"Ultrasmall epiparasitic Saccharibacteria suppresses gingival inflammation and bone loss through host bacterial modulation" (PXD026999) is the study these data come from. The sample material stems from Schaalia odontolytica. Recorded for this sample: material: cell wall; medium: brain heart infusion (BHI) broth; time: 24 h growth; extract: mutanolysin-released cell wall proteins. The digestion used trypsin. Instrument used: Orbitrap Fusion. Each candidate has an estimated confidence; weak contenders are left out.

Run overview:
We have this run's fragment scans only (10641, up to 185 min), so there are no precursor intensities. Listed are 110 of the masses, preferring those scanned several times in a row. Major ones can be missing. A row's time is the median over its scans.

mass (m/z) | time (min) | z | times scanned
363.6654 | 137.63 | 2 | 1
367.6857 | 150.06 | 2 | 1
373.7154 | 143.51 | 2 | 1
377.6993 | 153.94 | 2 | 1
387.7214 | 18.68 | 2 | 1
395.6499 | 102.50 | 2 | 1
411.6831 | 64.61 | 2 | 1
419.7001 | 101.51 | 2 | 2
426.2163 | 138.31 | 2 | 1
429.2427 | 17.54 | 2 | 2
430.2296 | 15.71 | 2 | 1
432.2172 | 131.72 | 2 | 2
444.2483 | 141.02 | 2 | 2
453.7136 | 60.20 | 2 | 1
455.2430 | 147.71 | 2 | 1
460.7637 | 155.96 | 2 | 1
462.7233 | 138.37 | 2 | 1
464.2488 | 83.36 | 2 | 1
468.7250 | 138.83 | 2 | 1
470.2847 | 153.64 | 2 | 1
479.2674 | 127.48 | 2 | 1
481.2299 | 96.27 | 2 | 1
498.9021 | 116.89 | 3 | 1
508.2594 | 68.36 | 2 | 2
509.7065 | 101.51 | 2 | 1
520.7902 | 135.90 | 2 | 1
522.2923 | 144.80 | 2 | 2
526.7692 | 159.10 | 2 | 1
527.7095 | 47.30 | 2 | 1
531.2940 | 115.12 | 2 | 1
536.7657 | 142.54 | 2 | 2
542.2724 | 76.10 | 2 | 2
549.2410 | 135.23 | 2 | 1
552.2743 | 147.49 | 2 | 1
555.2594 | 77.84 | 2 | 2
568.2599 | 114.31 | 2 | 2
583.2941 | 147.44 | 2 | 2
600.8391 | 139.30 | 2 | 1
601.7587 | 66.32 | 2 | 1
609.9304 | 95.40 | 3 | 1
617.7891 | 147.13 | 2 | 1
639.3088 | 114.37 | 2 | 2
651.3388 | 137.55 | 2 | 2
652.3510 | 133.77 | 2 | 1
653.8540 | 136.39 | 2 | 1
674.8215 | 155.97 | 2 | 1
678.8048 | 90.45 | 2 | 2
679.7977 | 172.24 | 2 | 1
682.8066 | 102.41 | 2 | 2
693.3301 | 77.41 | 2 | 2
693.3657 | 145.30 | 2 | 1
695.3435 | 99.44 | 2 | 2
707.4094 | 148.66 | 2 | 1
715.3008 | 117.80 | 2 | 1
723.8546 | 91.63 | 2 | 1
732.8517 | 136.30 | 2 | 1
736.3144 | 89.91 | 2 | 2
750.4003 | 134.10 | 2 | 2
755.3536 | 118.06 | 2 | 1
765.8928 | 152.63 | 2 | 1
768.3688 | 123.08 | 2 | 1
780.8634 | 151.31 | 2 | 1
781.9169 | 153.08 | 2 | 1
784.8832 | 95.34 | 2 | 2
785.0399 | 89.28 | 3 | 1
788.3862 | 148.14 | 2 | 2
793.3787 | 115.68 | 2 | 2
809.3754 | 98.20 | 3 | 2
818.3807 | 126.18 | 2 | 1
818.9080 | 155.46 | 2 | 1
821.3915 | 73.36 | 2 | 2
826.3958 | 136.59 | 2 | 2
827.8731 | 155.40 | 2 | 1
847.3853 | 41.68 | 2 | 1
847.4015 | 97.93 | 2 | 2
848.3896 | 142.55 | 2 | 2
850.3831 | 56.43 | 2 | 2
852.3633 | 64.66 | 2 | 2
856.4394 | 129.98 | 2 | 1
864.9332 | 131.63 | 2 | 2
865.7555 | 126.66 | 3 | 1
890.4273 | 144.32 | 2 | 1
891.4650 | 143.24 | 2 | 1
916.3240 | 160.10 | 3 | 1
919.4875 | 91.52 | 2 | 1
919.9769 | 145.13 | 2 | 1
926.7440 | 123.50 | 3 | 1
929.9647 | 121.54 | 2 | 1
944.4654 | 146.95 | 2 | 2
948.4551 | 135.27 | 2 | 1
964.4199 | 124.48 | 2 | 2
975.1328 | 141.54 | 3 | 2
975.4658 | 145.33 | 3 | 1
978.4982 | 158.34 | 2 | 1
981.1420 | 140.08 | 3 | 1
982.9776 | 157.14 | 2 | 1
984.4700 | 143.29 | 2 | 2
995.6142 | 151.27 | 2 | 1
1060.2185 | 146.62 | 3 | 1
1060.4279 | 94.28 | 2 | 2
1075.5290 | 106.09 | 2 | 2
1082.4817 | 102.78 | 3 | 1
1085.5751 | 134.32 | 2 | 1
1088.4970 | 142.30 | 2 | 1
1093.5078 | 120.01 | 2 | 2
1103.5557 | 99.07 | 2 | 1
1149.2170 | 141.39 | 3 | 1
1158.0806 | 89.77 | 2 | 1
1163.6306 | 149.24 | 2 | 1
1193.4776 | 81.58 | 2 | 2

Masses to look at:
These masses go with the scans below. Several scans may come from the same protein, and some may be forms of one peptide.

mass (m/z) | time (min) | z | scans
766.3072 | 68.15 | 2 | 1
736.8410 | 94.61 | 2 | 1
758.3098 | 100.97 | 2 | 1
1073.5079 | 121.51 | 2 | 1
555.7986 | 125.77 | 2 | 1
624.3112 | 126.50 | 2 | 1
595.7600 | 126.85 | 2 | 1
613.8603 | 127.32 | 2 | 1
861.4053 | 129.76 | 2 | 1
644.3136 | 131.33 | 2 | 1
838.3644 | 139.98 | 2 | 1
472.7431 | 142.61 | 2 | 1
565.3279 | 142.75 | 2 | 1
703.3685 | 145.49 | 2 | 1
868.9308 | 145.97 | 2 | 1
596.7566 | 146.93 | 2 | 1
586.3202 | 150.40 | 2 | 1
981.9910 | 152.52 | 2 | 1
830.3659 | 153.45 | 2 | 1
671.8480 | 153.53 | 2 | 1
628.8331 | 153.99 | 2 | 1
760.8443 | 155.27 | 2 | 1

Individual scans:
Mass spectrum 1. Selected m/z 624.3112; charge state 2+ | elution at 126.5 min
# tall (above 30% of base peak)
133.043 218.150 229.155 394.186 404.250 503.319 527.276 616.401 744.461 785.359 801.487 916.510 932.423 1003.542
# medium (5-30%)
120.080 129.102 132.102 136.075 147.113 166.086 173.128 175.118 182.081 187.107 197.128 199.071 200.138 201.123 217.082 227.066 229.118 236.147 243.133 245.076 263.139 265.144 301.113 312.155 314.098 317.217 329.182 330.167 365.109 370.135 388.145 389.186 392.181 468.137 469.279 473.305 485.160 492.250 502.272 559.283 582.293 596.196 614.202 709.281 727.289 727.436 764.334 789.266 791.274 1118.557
Top candidate: EDSN(deam)GQIVSVAK (99%)
Source protein: Nicotinate phosphoribosyltransferase (APY09_09775, A0A0V8RQS8)
Fragment ions:
y1-H2O: 129.102
y1: 147.113
internal-VS: 187.107
y2-H2O: 200.138
y2-NH3: 201.123
a2: 217.082
y2: 218.150
b2-H2O: 227.066
b2: 245.076
internal-N(deam)GQ: 301.113
b3-H2O: 314.098
y3: 317.217
internal-SN(deam)GQ: 388.145
y4: 404.250
y10++: 502.272
y5: 503.319
b6-H2O: 614.202
y6: 616.401
b7-H2O: 727.289
y7-NH3: 727.436
y7: 744.461
y8: 801.487
y9: 916.510
y10: 1003.542

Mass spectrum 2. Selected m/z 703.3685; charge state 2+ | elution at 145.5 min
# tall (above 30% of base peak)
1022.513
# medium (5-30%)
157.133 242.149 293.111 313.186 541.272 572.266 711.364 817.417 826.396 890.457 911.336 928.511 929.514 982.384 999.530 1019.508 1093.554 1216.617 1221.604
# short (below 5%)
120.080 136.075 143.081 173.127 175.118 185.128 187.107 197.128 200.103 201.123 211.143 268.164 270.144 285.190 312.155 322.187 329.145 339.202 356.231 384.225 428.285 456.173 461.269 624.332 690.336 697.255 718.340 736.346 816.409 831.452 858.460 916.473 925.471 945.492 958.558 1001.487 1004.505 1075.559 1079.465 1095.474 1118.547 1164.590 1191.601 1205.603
Top candidate: ALGAAPVDSYGVGTK (99%)
Source protein: Nicotinate phosphoribosyltransferase (APY09_09775, A0A0V8RQS8)
Fragment ions:
imm Y: 136.075
internal-AA: 143.081
a2: 157.133
b2: 185.128
internal-PV: 197.128
internal-GAA: 200.103
b3: 242.149
internal-APV: 268.164
a4: 285.190
internal-PVD: 312.155
b4: 313.186
internal-AAPV: 339.202
a5: 356.231
b5: 384.225
y5: 461.269
y6: 624.332
y7: 711.364
y8: 826.396
y9: 925.471
y10-H2O: 1004.505
y10: 1022.513
y11-H2O: 1075.559
y11: 1093.554
y12: 1164.590
y13: 1221.604

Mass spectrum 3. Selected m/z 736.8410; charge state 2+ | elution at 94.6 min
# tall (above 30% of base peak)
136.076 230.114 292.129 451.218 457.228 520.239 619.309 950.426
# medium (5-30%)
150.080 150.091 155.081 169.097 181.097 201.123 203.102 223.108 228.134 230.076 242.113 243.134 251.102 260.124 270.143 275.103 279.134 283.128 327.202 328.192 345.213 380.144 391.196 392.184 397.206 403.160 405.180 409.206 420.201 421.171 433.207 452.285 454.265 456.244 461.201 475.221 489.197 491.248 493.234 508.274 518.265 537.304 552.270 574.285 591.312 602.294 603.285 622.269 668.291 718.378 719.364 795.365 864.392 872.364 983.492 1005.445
Top candidate: ELNEEAEGIEVGPS (60%)
Source protein: DNA-directed RNA polymerase subunit alpha (rpoA, A0A2I1I1N7), if the peptide is right
Fragment ions:
y2: 203.102
y3-H2O: 242.113
b2: 243.134
y3: 260.124
b6-H2O: 668.291
b8: 872.364

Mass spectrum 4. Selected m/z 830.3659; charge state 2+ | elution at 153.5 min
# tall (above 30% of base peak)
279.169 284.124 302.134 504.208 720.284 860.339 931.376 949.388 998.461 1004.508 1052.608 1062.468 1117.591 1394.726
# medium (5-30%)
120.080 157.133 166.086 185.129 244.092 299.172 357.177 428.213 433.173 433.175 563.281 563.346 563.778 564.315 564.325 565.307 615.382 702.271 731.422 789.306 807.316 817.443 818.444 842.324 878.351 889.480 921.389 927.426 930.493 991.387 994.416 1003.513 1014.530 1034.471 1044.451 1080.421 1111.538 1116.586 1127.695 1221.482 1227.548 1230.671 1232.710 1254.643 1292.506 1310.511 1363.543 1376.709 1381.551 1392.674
Top candidate: DSVMPSFGDSESAAIF (90%)
Source protein: DNA-directed RNA polymerase subunit alpha (rpoA, A0A2I1I1N7)
Fragment ions:
imm F: 120.080
y1: 166.086
y2: 279.169
b3-H2O: 284.124
b3: 302.134
b4: 433.175
internal-PSFGD: 504.208
b12-H2O: 1221.482
y12: 1227.548
b13-H2O: 1292.506
b13: 1310.511
b14-H2O: 1363.543
b14: 1381.551

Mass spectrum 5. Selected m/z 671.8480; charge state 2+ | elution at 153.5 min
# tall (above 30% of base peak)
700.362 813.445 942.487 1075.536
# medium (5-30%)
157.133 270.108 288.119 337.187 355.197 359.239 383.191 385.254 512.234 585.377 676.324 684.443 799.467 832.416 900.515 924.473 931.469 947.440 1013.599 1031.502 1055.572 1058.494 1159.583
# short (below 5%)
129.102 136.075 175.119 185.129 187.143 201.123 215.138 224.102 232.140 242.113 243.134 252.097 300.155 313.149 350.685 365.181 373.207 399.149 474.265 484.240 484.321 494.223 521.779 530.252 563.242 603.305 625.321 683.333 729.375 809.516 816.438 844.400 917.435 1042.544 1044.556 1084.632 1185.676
Top candidate: EGTIELPEDLAR (99%)
Source protein: 4-alpha-glucanotransferase (APY09_06910, A0A0V8RTA0)
Fragment ions:
internal-LA-CO: 157.133
y1: 175.119
internal-LA: 185.129
internal-TI-CO: 187.143
internal-TI: 215.138
internal-IE: 243.134
b3-H2O: 270.108
b3: 288.119
internal-DLA: 300.155
y6++: 350.685
y3: 359.239
b4-H2O: 383.191
y4: 474.265
b5-H2O: 512.234
y5: 603.305
b6-H2O: 625.321
y6-NH3: 683.333
y6: 700.362
y7: 813.445
y8-H2O: 924.473
y8: 942.487
y9: 1055.572

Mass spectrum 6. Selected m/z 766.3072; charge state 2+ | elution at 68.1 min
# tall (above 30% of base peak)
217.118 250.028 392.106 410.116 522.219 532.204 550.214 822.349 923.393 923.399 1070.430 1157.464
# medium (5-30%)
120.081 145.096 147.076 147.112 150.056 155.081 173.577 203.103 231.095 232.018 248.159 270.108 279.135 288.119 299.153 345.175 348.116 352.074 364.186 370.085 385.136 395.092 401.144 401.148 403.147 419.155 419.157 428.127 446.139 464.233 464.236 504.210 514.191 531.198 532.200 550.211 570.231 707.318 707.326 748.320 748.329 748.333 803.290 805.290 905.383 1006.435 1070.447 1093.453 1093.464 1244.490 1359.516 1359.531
Top candidate: ATDSSM(ox)TDNESETK (99%)
Source protein: ESAT-6-like protein (APY09_04240, A0A0V8RZP9)
Fragment ions:
a2: 145.096
y1: 147.112
b2-H2O: 155.081
y2: 248.159
b3-H2O: 270.108
b3: 288.119
y4: 464.236
y10-H2O++: 570.231
y6: 707.318
y7: 822.349
y8-H2O: 905.383
y8: 923.393
y9-CH4SO: 1006.435
y9: 1070.430
y10-CH4SO: 1093.464
y10: 1157.464
y11: 1244.490
y12: 1359.516

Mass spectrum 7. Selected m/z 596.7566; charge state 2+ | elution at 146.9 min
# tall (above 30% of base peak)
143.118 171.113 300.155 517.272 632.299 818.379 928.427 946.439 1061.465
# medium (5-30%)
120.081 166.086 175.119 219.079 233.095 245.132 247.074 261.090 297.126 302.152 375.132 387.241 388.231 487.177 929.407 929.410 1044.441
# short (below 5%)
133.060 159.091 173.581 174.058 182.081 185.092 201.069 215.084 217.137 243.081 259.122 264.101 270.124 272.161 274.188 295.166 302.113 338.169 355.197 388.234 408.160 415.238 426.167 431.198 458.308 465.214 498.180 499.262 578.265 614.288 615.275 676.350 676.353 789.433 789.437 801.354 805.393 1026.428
Top candidate: MDQWDENVR (99%)
Source protein: ESAT-6-like protein (APY09_04240, A0A0V8RZP9)
Fragment ions:
imm W: 159.091
y1: 175.119
a2: 219.079
b2: 247.074
y2: 274.188
internal-WD: 302.113
b3: 375.132
y3: 388.231
y4-H2O: 499.262
y4: 517.272
y5-H2O: 614.288
y5-NH3: 615.275
y5: 632.299
y6-NH3: 801.354
y6: 818.379
y7-H2O: 928.427
y7-NH3: 929.410
y7: 946.439
y8-NH3: 1044.441
y8: 1061.465

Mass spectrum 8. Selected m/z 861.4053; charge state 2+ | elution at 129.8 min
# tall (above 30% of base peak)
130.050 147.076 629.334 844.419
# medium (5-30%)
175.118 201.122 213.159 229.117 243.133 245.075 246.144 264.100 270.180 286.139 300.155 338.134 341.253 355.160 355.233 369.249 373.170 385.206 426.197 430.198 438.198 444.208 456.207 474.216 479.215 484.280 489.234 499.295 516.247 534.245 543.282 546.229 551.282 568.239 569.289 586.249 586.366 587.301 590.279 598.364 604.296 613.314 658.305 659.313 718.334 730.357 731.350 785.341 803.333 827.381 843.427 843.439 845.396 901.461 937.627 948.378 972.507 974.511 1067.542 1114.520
Top candidate: GDLSTIGSSWQGEASVQ (99%)
Source protein: ESAT-6-like protein (APY09_04240, A0A0V8RZP9)
Fragment ions:
y1-NH3: 130.050
y1: 147.076
y2-NH3: 229.117
y2: 246.144
b3: 286.139
b4-H2O: 355.160
b4: 373.170
b5-H2O: 456.207
b5: 474.216
b6-H2O: 569.289
b6: 587.301
y6: 590.279
y7: 718.334
b8: 731.350
b11-H2O: 1114.520

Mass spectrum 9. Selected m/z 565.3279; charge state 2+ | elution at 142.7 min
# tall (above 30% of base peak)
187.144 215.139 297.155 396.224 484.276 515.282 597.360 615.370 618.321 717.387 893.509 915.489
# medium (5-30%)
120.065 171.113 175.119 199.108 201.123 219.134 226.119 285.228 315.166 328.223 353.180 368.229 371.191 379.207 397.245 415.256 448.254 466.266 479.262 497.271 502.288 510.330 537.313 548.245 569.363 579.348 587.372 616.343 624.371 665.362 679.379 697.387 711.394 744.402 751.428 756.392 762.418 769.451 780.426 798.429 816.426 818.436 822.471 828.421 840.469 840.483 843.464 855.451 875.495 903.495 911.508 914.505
Top candidate: TLLSSIPGAAVT (99%)
Source protein: DNA-directed RNA polymerase subunit alpha (rpoA, A0A2I1I1N7)
Fragment ions:
y1: 120.065
internal-AV: 171.113
a2: 187.144
y2-H2O: 201.123
b2: 215.139
y2: 219.134
internal-PGA: 226.119
internal-PGAA: 297.155
b3: 328.223
internal-PGAAV: 396.224
b4-H2O: 397.245
b4: 415.256
b5-H2O: 484.276
y6-H2O: 497.271
b5: 502.288
y6: 515.282
a6: 587.372
b6-H2O: 597.360
b6: 615.370
y8-H2O: 697.387
b8-H2O: 751.428
b8: 769.451
b9-H2O: 822.471
b9: 840.483
b10-H2O: 893.509

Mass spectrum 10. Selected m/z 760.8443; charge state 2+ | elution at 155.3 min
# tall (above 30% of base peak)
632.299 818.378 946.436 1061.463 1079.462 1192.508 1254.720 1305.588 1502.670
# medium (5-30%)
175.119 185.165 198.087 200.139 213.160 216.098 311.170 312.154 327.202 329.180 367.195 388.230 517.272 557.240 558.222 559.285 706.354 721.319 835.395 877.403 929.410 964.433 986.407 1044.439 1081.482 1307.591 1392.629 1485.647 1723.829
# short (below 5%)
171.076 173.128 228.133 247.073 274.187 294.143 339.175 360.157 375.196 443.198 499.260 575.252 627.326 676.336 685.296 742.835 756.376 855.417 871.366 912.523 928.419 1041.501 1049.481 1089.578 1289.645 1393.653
Against scan 7, the neutral mass is about 328.18 Da heavier. The peaks in common include that scan's y1, y2, y3, y4, y5, y6, y7 and y8. Shifted by that mass: scan 7's b2 to 575.252 (b5 here).
Top candidate: QSLMDQWDENVR (99%)
Source protein: ESAT-6-like protein (APY09_04240, A0A0V8RZP9)
Fragment ions:
y1: 175.119
b2-H2O: 198.087
b2: 216.098
internal-MD: 247.073
y2: 274.187
b3-H2O: 311.170
b3-NH3: 312.154
b3: 329.180
internal-LMD: 360.157
y3: 388.230
b4-NH3: 443.198
y4-H2O: 499.260
y4: 517.272
b5-H2O: 557.240
b5-NH3: 558.222
b5: 575.252
y5: 632.299
b6-H2O: 685.296
y6: 818.378
y7-H2O: 928.419
y7-NH3: 929.410
y7: 946.436
b8-H2O: 986.407
y8-NH3: 1044.439
y8: 1061.463
y9: 1192.508
y10: 1305.588
y11: 1392.629

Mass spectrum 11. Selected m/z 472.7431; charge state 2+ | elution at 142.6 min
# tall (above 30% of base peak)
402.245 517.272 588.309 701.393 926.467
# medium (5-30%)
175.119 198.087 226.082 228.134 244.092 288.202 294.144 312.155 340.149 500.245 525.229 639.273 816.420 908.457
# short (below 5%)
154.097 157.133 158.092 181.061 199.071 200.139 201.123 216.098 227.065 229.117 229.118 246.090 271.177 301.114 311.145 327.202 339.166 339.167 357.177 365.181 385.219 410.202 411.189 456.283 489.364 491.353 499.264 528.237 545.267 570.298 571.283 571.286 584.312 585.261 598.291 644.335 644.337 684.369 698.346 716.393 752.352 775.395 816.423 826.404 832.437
Top candidate: QDLADNLR (99%)
Source protein: ESAT-6-like protein (APY09_04240, A0A0V8RZP9)
Fragment ions:
y1-NH3: 158.092
y1: 175.119
internal-NL-CO: 200.139
internal-DL-CO: 201.123
a2: 216.098
b2-H2O: 226.082
b2-NH3: 227.065
internal-NL: 228.134
internal-DL: 229.118
b2: 244.092
y2-NH3: 271.177
y2: 288.202
internal-ADN: 301.114
b3-H2O: 339.166
b3-NH3: 340.149
b3: 357.177
y3-NH3: 385.219
y3: 402.245
b4-H2O: 410.202
b4-NH3: 411.189
y4-H2O: 499.264
y4-NH3: 500.245
y4: 517.272
b5-H2O: 525.229
y5-H2O: 570.298
y5-NH3: 571.283
y5: 588.309
b6-H2O: 639.273
y6-NH3: 684.369
y6: 701.393
b7-H2O: 752.352
y7: 816.420

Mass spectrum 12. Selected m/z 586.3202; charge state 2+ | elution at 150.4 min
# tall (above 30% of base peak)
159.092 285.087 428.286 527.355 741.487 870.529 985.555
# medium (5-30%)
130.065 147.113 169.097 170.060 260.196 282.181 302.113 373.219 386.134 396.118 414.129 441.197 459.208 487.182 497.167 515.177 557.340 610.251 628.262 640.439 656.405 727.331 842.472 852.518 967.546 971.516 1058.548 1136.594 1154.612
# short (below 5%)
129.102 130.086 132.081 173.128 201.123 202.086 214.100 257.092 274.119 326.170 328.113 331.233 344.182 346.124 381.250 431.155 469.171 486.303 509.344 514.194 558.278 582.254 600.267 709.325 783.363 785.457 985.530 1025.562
Top candidate: LSEGEVAIPTR (90%)
Source protein: Nicotinate phosphoribosyltransferase (APY09_09775, A0A0V8RQS8)
Fragment ions:
a2: 173.128
b2: 201.123
y3: 373.219
y4: 486.303
y5: 557.340
y6: 656.405
y7: 785.457
y8: 842.472
y9: 971.516
y10: 1058.548

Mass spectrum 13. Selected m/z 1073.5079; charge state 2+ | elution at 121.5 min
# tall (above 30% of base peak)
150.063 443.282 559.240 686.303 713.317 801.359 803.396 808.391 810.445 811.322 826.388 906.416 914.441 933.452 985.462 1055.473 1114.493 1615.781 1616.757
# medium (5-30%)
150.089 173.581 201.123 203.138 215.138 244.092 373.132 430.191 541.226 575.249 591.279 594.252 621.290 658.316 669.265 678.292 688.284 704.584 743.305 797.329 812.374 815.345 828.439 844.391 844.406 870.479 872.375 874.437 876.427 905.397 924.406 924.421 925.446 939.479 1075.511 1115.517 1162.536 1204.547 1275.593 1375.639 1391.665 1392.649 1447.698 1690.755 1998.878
Top candidate: ELNEEAEGIEVGPSTTDATLA (90%)
Source protein: DNA-directed RNA polymerase subunit alpha (rpoA, A0A2I1I1N7)
Fragment ions:
y2: 203.138
a2: 215.138
b6-NH3: 669.265
b6: 686.303
b7-H2O: 797.329
b7: 815.345
b8: 872.375
y9: 876.427
y10: 933.452
b9: 985.462
b10: 1114.493

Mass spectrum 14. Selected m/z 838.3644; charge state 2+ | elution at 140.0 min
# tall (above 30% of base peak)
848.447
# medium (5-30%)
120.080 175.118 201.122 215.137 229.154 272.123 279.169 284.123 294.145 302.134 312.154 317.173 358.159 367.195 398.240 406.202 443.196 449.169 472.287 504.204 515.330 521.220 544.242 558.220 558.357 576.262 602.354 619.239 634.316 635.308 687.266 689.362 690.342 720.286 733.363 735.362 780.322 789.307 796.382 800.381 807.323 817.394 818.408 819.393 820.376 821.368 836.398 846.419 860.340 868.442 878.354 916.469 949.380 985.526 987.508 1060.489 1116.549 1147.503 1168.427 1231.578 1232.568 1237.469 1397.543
Compared with scan 4, the neutral mass is about 16.00 Da heavier. Shared peaks include that scan's b3 and y2. Shifted by that mass: scan 4's b4 to 449.169, b14 to 1397.543.
Top candidate: DSVM(ox)PSFGDSESAAIF (80%)
Source protein: DNA-directed RNA polymerase subunit alpha (rpoA, A0A2I1I1N7), if the peptide is right
Fragment ions:
imm F: 120.080
y2: 279.169
b3-H2O: 284.123
b3: 302.134
b4: 449.169
b7: 780.322
y8-H2O: 821.368
b12-H2O: 1237.469
b14: 1397.543

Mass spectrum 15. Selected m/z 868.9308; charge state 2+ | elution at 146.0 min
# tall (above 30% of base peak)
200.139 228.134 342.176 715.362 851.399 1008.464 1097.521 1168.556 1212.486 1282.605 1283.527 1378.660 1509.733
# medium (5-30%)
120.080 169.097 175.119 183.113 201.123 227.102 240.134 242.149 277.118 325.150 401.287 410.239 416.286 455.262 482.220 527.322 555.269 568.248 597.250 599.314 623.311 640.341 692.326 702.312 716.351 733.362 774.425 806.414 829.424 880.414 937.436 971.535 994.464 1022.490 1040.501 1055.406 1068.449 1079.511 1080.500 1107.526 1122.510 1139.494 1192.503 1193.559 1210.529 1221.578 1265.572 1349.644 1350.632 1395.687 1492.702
Top candidate: NINLNAGSTHPESLQAA (90%)
Source protein: Phosphoglucosamine mutase (glmM, A0A0V8RY04)
Fragment ions:
internal-SL-H2O: 183.113
a2: 200.139
internal-SL: 201.123
internal-PE: 227.102
b2: 228.134
internal-LQ: 242.149
b3-NH3: 325.150
b3: 342.176
b4: 455.262
b6-NH3: 623.311
b6: 640.341
y7: 715.362
b14-NH3++: 716.351
b10: 1022.490
y10: 1040.501
y11-H2O: 1079.511
y11-NH3: 1080.500
y11: 1097.521
y12: 1168.556
y13-NH3: 1265.572
y13: 1282.605
y14-NH3: 1378.660
y14: 1395.687
y15-NH3: 1492.702
y15: 1509.733

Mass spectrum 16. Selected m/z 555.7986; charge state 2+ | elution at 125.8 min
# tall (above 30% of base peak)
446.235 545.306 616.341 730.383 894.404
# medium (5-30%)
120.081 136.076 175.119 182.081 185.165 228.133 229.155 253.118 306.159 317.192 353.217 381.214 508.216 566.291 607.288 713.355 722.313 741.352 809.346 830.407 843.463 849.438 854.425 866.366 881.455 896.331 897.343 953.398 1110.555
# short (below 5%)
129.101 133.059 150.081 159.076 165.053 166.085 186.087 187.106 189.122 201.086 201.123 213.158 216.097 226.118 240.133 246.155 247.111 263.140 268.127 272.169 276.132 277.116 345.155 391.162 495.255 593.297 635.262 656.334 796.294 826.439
Top candidate: (pyro)-QGVINAVEAAR (99%)
Source protein: Nicotinate phosphoribosyltransferase (APY09_09775, A0A0V8RQS8)
Fragment ions:
y1: 175.119
internal-VI-CO: 185.165
internal-NA: 186.087
internal-EA: 201.086
internal-VI: 213.158
internal-IN: 228.133
a3: 240.133
y2: 246.155
b3: 268.127
y3: 317.192
a4: 353.217
b4: 381.214
y4: 446.235
b5: 495.255
y5: 545.306
b6: 566.291
y6: 616.341
y7-NH3: 713.355
y7: 730.383
y8-NH3: 826.439
y8: 843.463

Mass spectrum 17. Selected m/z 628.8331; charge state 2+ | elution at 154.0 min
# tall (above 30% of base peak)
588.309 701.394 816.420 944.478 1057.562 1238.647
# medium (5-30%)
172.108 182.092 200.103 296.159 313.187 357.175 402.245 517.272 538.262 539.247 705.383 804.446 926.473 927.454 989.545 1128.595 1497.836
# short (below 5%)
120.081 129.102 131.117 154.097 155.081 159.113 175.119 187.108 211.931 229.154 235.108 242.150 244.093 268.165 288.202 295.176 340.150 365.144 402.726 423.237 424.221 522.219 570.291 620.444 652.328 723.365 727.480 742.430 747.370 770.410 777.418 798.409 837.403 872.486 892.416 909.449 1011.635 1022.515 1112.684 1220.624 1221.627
Against scan 11, the neutral mass is about 312.18 Da heavier. The peaks in common include that scan's y1, y2, y3, y4, y5, y6 and y7.
Top candidate: QALQDLADNLR (99%)
Source protein: ESAT-6-like protein (APY09_04240, A0A0V8RZP9)
Fragment ions:
a2: 172.108
y1: 175.119
b2-H2O: 182.092
b2: 200.103
internal-LQ: 242.150
internal-QD: 244.093
y2: 288.202
b3-H2O: 295.176
b3-NH3: 296.159
b3: 313.187
internal-LQD: 357.175
y3: 402.245
b4-H2O: 423.237
b4-NH3: 424.221
y4: 517.272
b5-H2O: 538.262
b5-NH3: 539.247
y5: 588.309
b6-NH3: 652.328
y6: 701.394
b7-NH3: 723.365
y7-H2O: 798.409
y7: 816.420
b8-H2O: 837.403
y8-H2O: 926.473
y8-NH3: 927.454
y8: 944.478
y9: 1057.562
y10: 1128.595

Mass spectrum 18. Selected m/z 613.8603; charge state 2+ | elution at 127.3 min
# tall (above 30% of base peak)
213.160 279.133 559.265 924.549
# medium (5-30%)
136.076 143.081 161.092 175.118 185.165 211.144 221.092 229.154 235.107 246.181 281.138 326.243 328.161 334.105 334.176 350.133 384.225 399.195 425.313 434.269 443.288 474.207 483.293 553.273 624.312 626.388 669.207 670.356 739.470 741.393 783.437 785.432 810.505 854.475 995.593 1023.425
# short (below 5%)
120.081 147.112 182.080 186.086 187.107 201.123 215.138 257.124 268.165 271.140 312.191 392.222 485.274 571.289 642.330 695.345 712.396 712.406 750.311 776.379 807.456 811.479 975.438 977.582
Top candidate: VIIVGSGLAGGAAAA (99%)
Source protein: succinate dehydrogenase (sdhA, A0A0V8RXZ2)
Fragment ions:
y2-H2O: 143.081
y2: 161.092
a2: 185.165
internal-AGG: 186.086
b2: 213.160
internal-AGGA: 257.124
internal-GAAA: 271.140
b3: 326.243
b4: 425.313
b7: 626.388
b8: 739.470
b9: 810.505
b11: 924.549
b12-H2O: 977.582
b12: 995.593

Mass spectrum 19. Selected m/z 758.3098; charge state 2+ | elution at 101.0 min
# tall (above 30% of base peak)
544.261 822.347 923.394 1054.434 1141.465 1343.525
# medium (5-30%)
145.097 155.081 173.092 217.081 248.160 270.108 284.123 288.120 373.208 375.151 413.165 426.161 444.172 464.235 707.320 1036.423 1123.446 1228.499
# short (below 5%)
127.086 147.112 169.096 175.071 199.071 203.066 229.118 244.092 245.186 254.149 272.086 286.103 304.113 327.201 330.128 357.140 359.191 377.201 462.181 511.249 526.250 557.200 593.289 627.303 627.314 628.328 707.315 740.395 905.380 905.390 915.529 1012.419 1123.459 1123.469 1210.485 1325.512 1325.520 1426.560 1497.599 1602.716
Relative to scan 6, the neutral mass is about 15.99 Da lighter. Shared peaks include that scan's b3, y1, y2, y4, y6, y7 and y8. Moved by the same mass: scan 6's y9 to 1054.434, y10 to 1141.465, y11 to 1228.499, y12 to 1343.525.
Top candidate: ATDSSMTDNESETK (99%)
Source protein: ESAT-6-like protein (APY09_04240, A0A0V8RZP9)
Fragment ions:
a2: 145.097
y1: 147.112
b2-H2O: 155.081
b2: 173.092
internal-SS: 175.071
internal-TD-H2O: 199.071
internal-DS: 203.066
internal-TD: 217.081
internal-NE: 244.092
y2: 248.160
b3-H2O: 270.108
internal-TDS-H2O: 286.103
b3: 288.120
internal-TDS: 304.113
b4-H2O: 357.140
y3-H2O: 359.191
b4: 375.151
y3: 377.201
b5-H2O: 444.172
b5: 462.181
y4: 464.235
y6: 707.320
y7: 822.347
y8-H2O: 905.380
y8: 923.394
y9-H2O: 1036.423
y9: 1054.434
y10-H2O: 1123.459
y10: 1141.465
y11-H2O: 1210.485
y11: 1228.499
y12-H2O: 1325.520
y12: 1343.525
y13-H2O: 1426.560

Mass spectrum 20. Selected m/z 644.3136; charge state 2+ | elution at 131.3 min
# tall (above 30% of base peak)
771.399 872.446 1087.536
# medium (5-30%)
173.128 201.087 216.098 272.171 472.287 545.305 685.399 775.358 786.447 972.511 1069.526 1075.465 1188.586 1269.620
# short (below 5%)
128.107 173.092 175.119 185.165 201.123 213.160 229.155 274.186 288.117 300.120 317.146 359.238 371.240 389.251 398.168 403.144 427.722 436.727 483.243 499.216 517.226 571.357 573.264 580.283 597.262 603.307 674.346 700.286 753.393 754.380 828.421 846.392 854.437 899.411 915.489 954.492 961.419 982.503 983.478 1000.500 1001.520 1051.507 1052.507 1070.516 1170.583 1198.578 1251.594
Top candidate: AESQTPEGEALR (99%)
Source protein: succinate dehydrogenase (sdhA, A0A0V8RXZ2)
Fragment ions:
a2: 173.092
y1: 175.119
b2: 201.087
internal-SQ: 216.098
b3: 288.117
internal-SQT: 317.146
y3: 359.238
b4-H2O: 398.168
y8-H2O++: 427.722
y8++: 436.727
b5-H2O: 499.216
b5: 517.226
y5: 545.305
y6: 674.346
y7-H2O: 753.393
y7-NH3: 754.380
y7: 771.399
y8-H2O: 854.437
y8: 872.446
y9-H2O: 982.503
y9-NH3: 983.478
y9: 1000.500
y10-H2O: 1069.526
y10-NH3: 1070.516
y10: 1087.536
y11-H2O: 1198.578

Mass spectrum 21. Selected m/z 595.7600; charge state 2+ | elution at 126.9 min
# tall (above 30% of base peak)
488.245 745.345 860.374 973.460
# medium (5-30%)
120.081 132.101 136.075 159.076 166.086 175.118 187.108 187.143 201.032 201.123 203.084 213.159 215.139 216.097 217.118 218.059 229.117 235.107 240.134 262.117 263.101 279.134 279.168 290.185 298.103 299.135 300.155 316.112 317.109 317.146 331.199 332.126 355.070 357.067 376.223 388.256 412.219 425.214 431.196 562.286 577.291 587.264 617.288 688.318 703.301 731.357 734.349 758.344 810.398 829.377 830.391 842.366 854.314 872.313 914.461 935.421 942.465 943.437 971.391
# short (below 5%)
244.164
Top candidate: GC(cam)IDGAEPSER (99%)
Source protein: 4-alpha-glucanotransferase (APY09_06910, A0A0V8RTA0)
Fragment ions:
y1: 175.118
b2: 218.059
y4: 488.245
y5: 617.288
y6: 688.318
y7: 745.345
y8-H2O: 842.366
y8: 860.374
y9: 973.460

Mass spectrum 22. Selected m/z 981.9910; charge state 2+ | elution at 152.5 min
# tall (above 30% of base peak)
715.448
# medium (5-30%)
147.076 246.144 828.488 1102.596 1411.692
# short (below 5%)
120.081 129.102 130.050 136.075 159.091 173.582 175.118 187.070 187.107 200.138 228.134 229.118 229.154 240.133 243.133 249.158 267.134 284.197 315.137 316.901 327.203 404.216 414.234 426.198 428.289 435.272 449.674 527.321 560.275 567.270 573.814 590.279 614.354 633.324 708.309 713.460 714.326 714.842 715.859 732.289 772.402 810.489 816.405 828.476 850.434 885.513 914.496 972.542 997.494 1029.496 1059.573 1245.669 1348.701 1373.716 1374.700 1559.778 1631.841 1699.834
Compared with scan 8, this peptide measures about 241.17 Da heavier. Shared peaks include scan 8's y1, y2 and y6. Shifted by that mass: scan 8's b3 to 527.321 (b5 here), b4 to 614.354 (b6 here), b6 to 828.488 (b8 here), b8 to 972.542 (b10 here).
Top candidate: LKGDLSTIGSSWQGEASVQ (99%)
Source protein: ESAT-6-like protein (APY09_04240, A0A0V8RZP9)
Fragment ions:
y1-NH3: 130.050
y1: 147.076
imm W: 159.091
y2-H2O: 228.134
y2-NH3: 229.118
y2: 246.144
y4: 404.216
b4: 414.234
b5: 527.321
y6: 590.279
b6: 614.354
b8: 828.488
b17-H2O++: 850.434
b9: 885.513
b10: 972.542
b11: 1059.573
b12: 1245.669
b13: 1373.716
b15: 1559.778
b17-H2O: 1699.834

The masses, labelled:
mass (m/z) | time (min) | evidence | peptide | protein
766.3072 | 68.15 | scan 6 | ATDSSM(ox)TDNESETK | ESAT-6-like protein (A0A0V8RZP9)
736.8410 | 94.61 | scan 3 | ELNEEAEGIEVGPS (uncertain) | rpoA, if the peptide is right
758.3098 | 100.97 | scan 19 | ATDSSMTDNESETK | ESAT-6-like protein (A0A0V8RZP9)
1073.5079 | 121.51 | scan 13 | ELNEEAEGIEVGPSTTDATLA | rpoA
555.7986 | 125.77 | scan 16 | (pyro)-QGVINAVEAAR | Nicotinate phosphoribosyltransferase (A0A0V8RQS8)
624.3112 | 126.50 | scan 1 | EDSN(deam)GQIVSVAK | Nicotinate phosphoribosyltransferase (A0A0V8RQS8)
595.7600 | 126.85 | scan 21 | GC(cam)IDGAEPSER | 4-alpha-glucanotransferase (A0A0V8RTA0)
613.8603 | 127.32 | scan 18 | VIIVGSGLAGGAAAA | sdhA
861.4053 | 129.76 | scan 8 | GDLSTIGSSWQGEASVQ | ESAT-6-like protein (A0A0V8RZP9)
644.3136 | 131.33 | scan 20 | AESQTPEGEALR | sdhA
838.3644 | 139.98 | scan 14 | DSVM(ox)PSFGDSESAAIF (uncertain) | rpoA, if the peptide is right
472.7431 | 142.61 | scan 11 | QDLADNLR | ESAT-6-like protein (A0A0V8RZP9)
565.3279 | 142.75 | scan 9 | TLLSSIPGAAVT | rpoA
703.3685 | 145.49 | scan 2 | ALGAAPVDSYGVGTK | Nicotinate phosphoribosyltransferase (A0A0V8RQS8)
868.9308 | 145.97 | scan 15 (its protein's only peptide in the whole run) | NINLNAGSTHPESLQAA | glmM (rests on one peptide)
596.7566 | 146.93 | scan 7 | MDQWDENVR | ESAT-6-like protein (A0A0V8RZP9)
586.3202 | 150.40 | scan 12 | LSEGEVAIPTR | Nicotinate phosphoribosyltransferase (A0A0V8RQS8)
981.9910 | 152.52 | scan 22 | LKGDLSTIGSSWQGEASVQ | ESAT-6-like protein (A0A0V8RZP9)
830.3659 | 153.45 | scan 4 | DSVMPSFGDSESAAIF | rpoA
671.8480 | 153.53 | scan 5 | EGTIELPEDLAR | 4-alpha-glucanotransferase (A0A0V8RTA0)
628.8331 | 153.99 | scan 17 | QALQDLADNLR | ESAT-6-like protein (A0A0V8RZP9)
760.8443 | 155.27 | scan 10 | QSLMDQWDENVR | ESAT-6-like protein (A0A0V8RZP9)

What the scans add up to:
- Scans 1, 2, 12 and 16: 4 peptides of Nicotinate phosphoribosyltransferase (APY09_09775, A0A0V8RQS8). These scans cover residues 236-246, 296-310, 330-341 and 432-442 of its 447 residues.
- Scans 4, 9 and 13: 3 peptides of DNA-directed RNA polymerase subunit alpha (rpoA, A0A2I1I1N7). These scans cover residues 41-52, 224-244 and 310-325 of its 331 residues. Scans 3 and 14 may belong here too.
- Scans 5 and 21: 2 peptides of 4-alpha-glucanotransferase (APY09_06910, A0A0V8RTA0). These scans cover residues 343-354 and 626-636 of its 716 residues.
- Scans 6, 7, 8, 10, 11, 17, 19 and 22: 7 peptides of ESAT-6-like protein (APY09_04240, A0A0V8RZP9). These scans cover residues 36-54, 56-67 and 71-95 of its 105 residues.
- Scans 18 and 20: 2 peptides of succinate dehydrogenase (sdhA, A0A0V8RXZ2). These scans cover residues 51-65 and 608-619 of its 659 residues.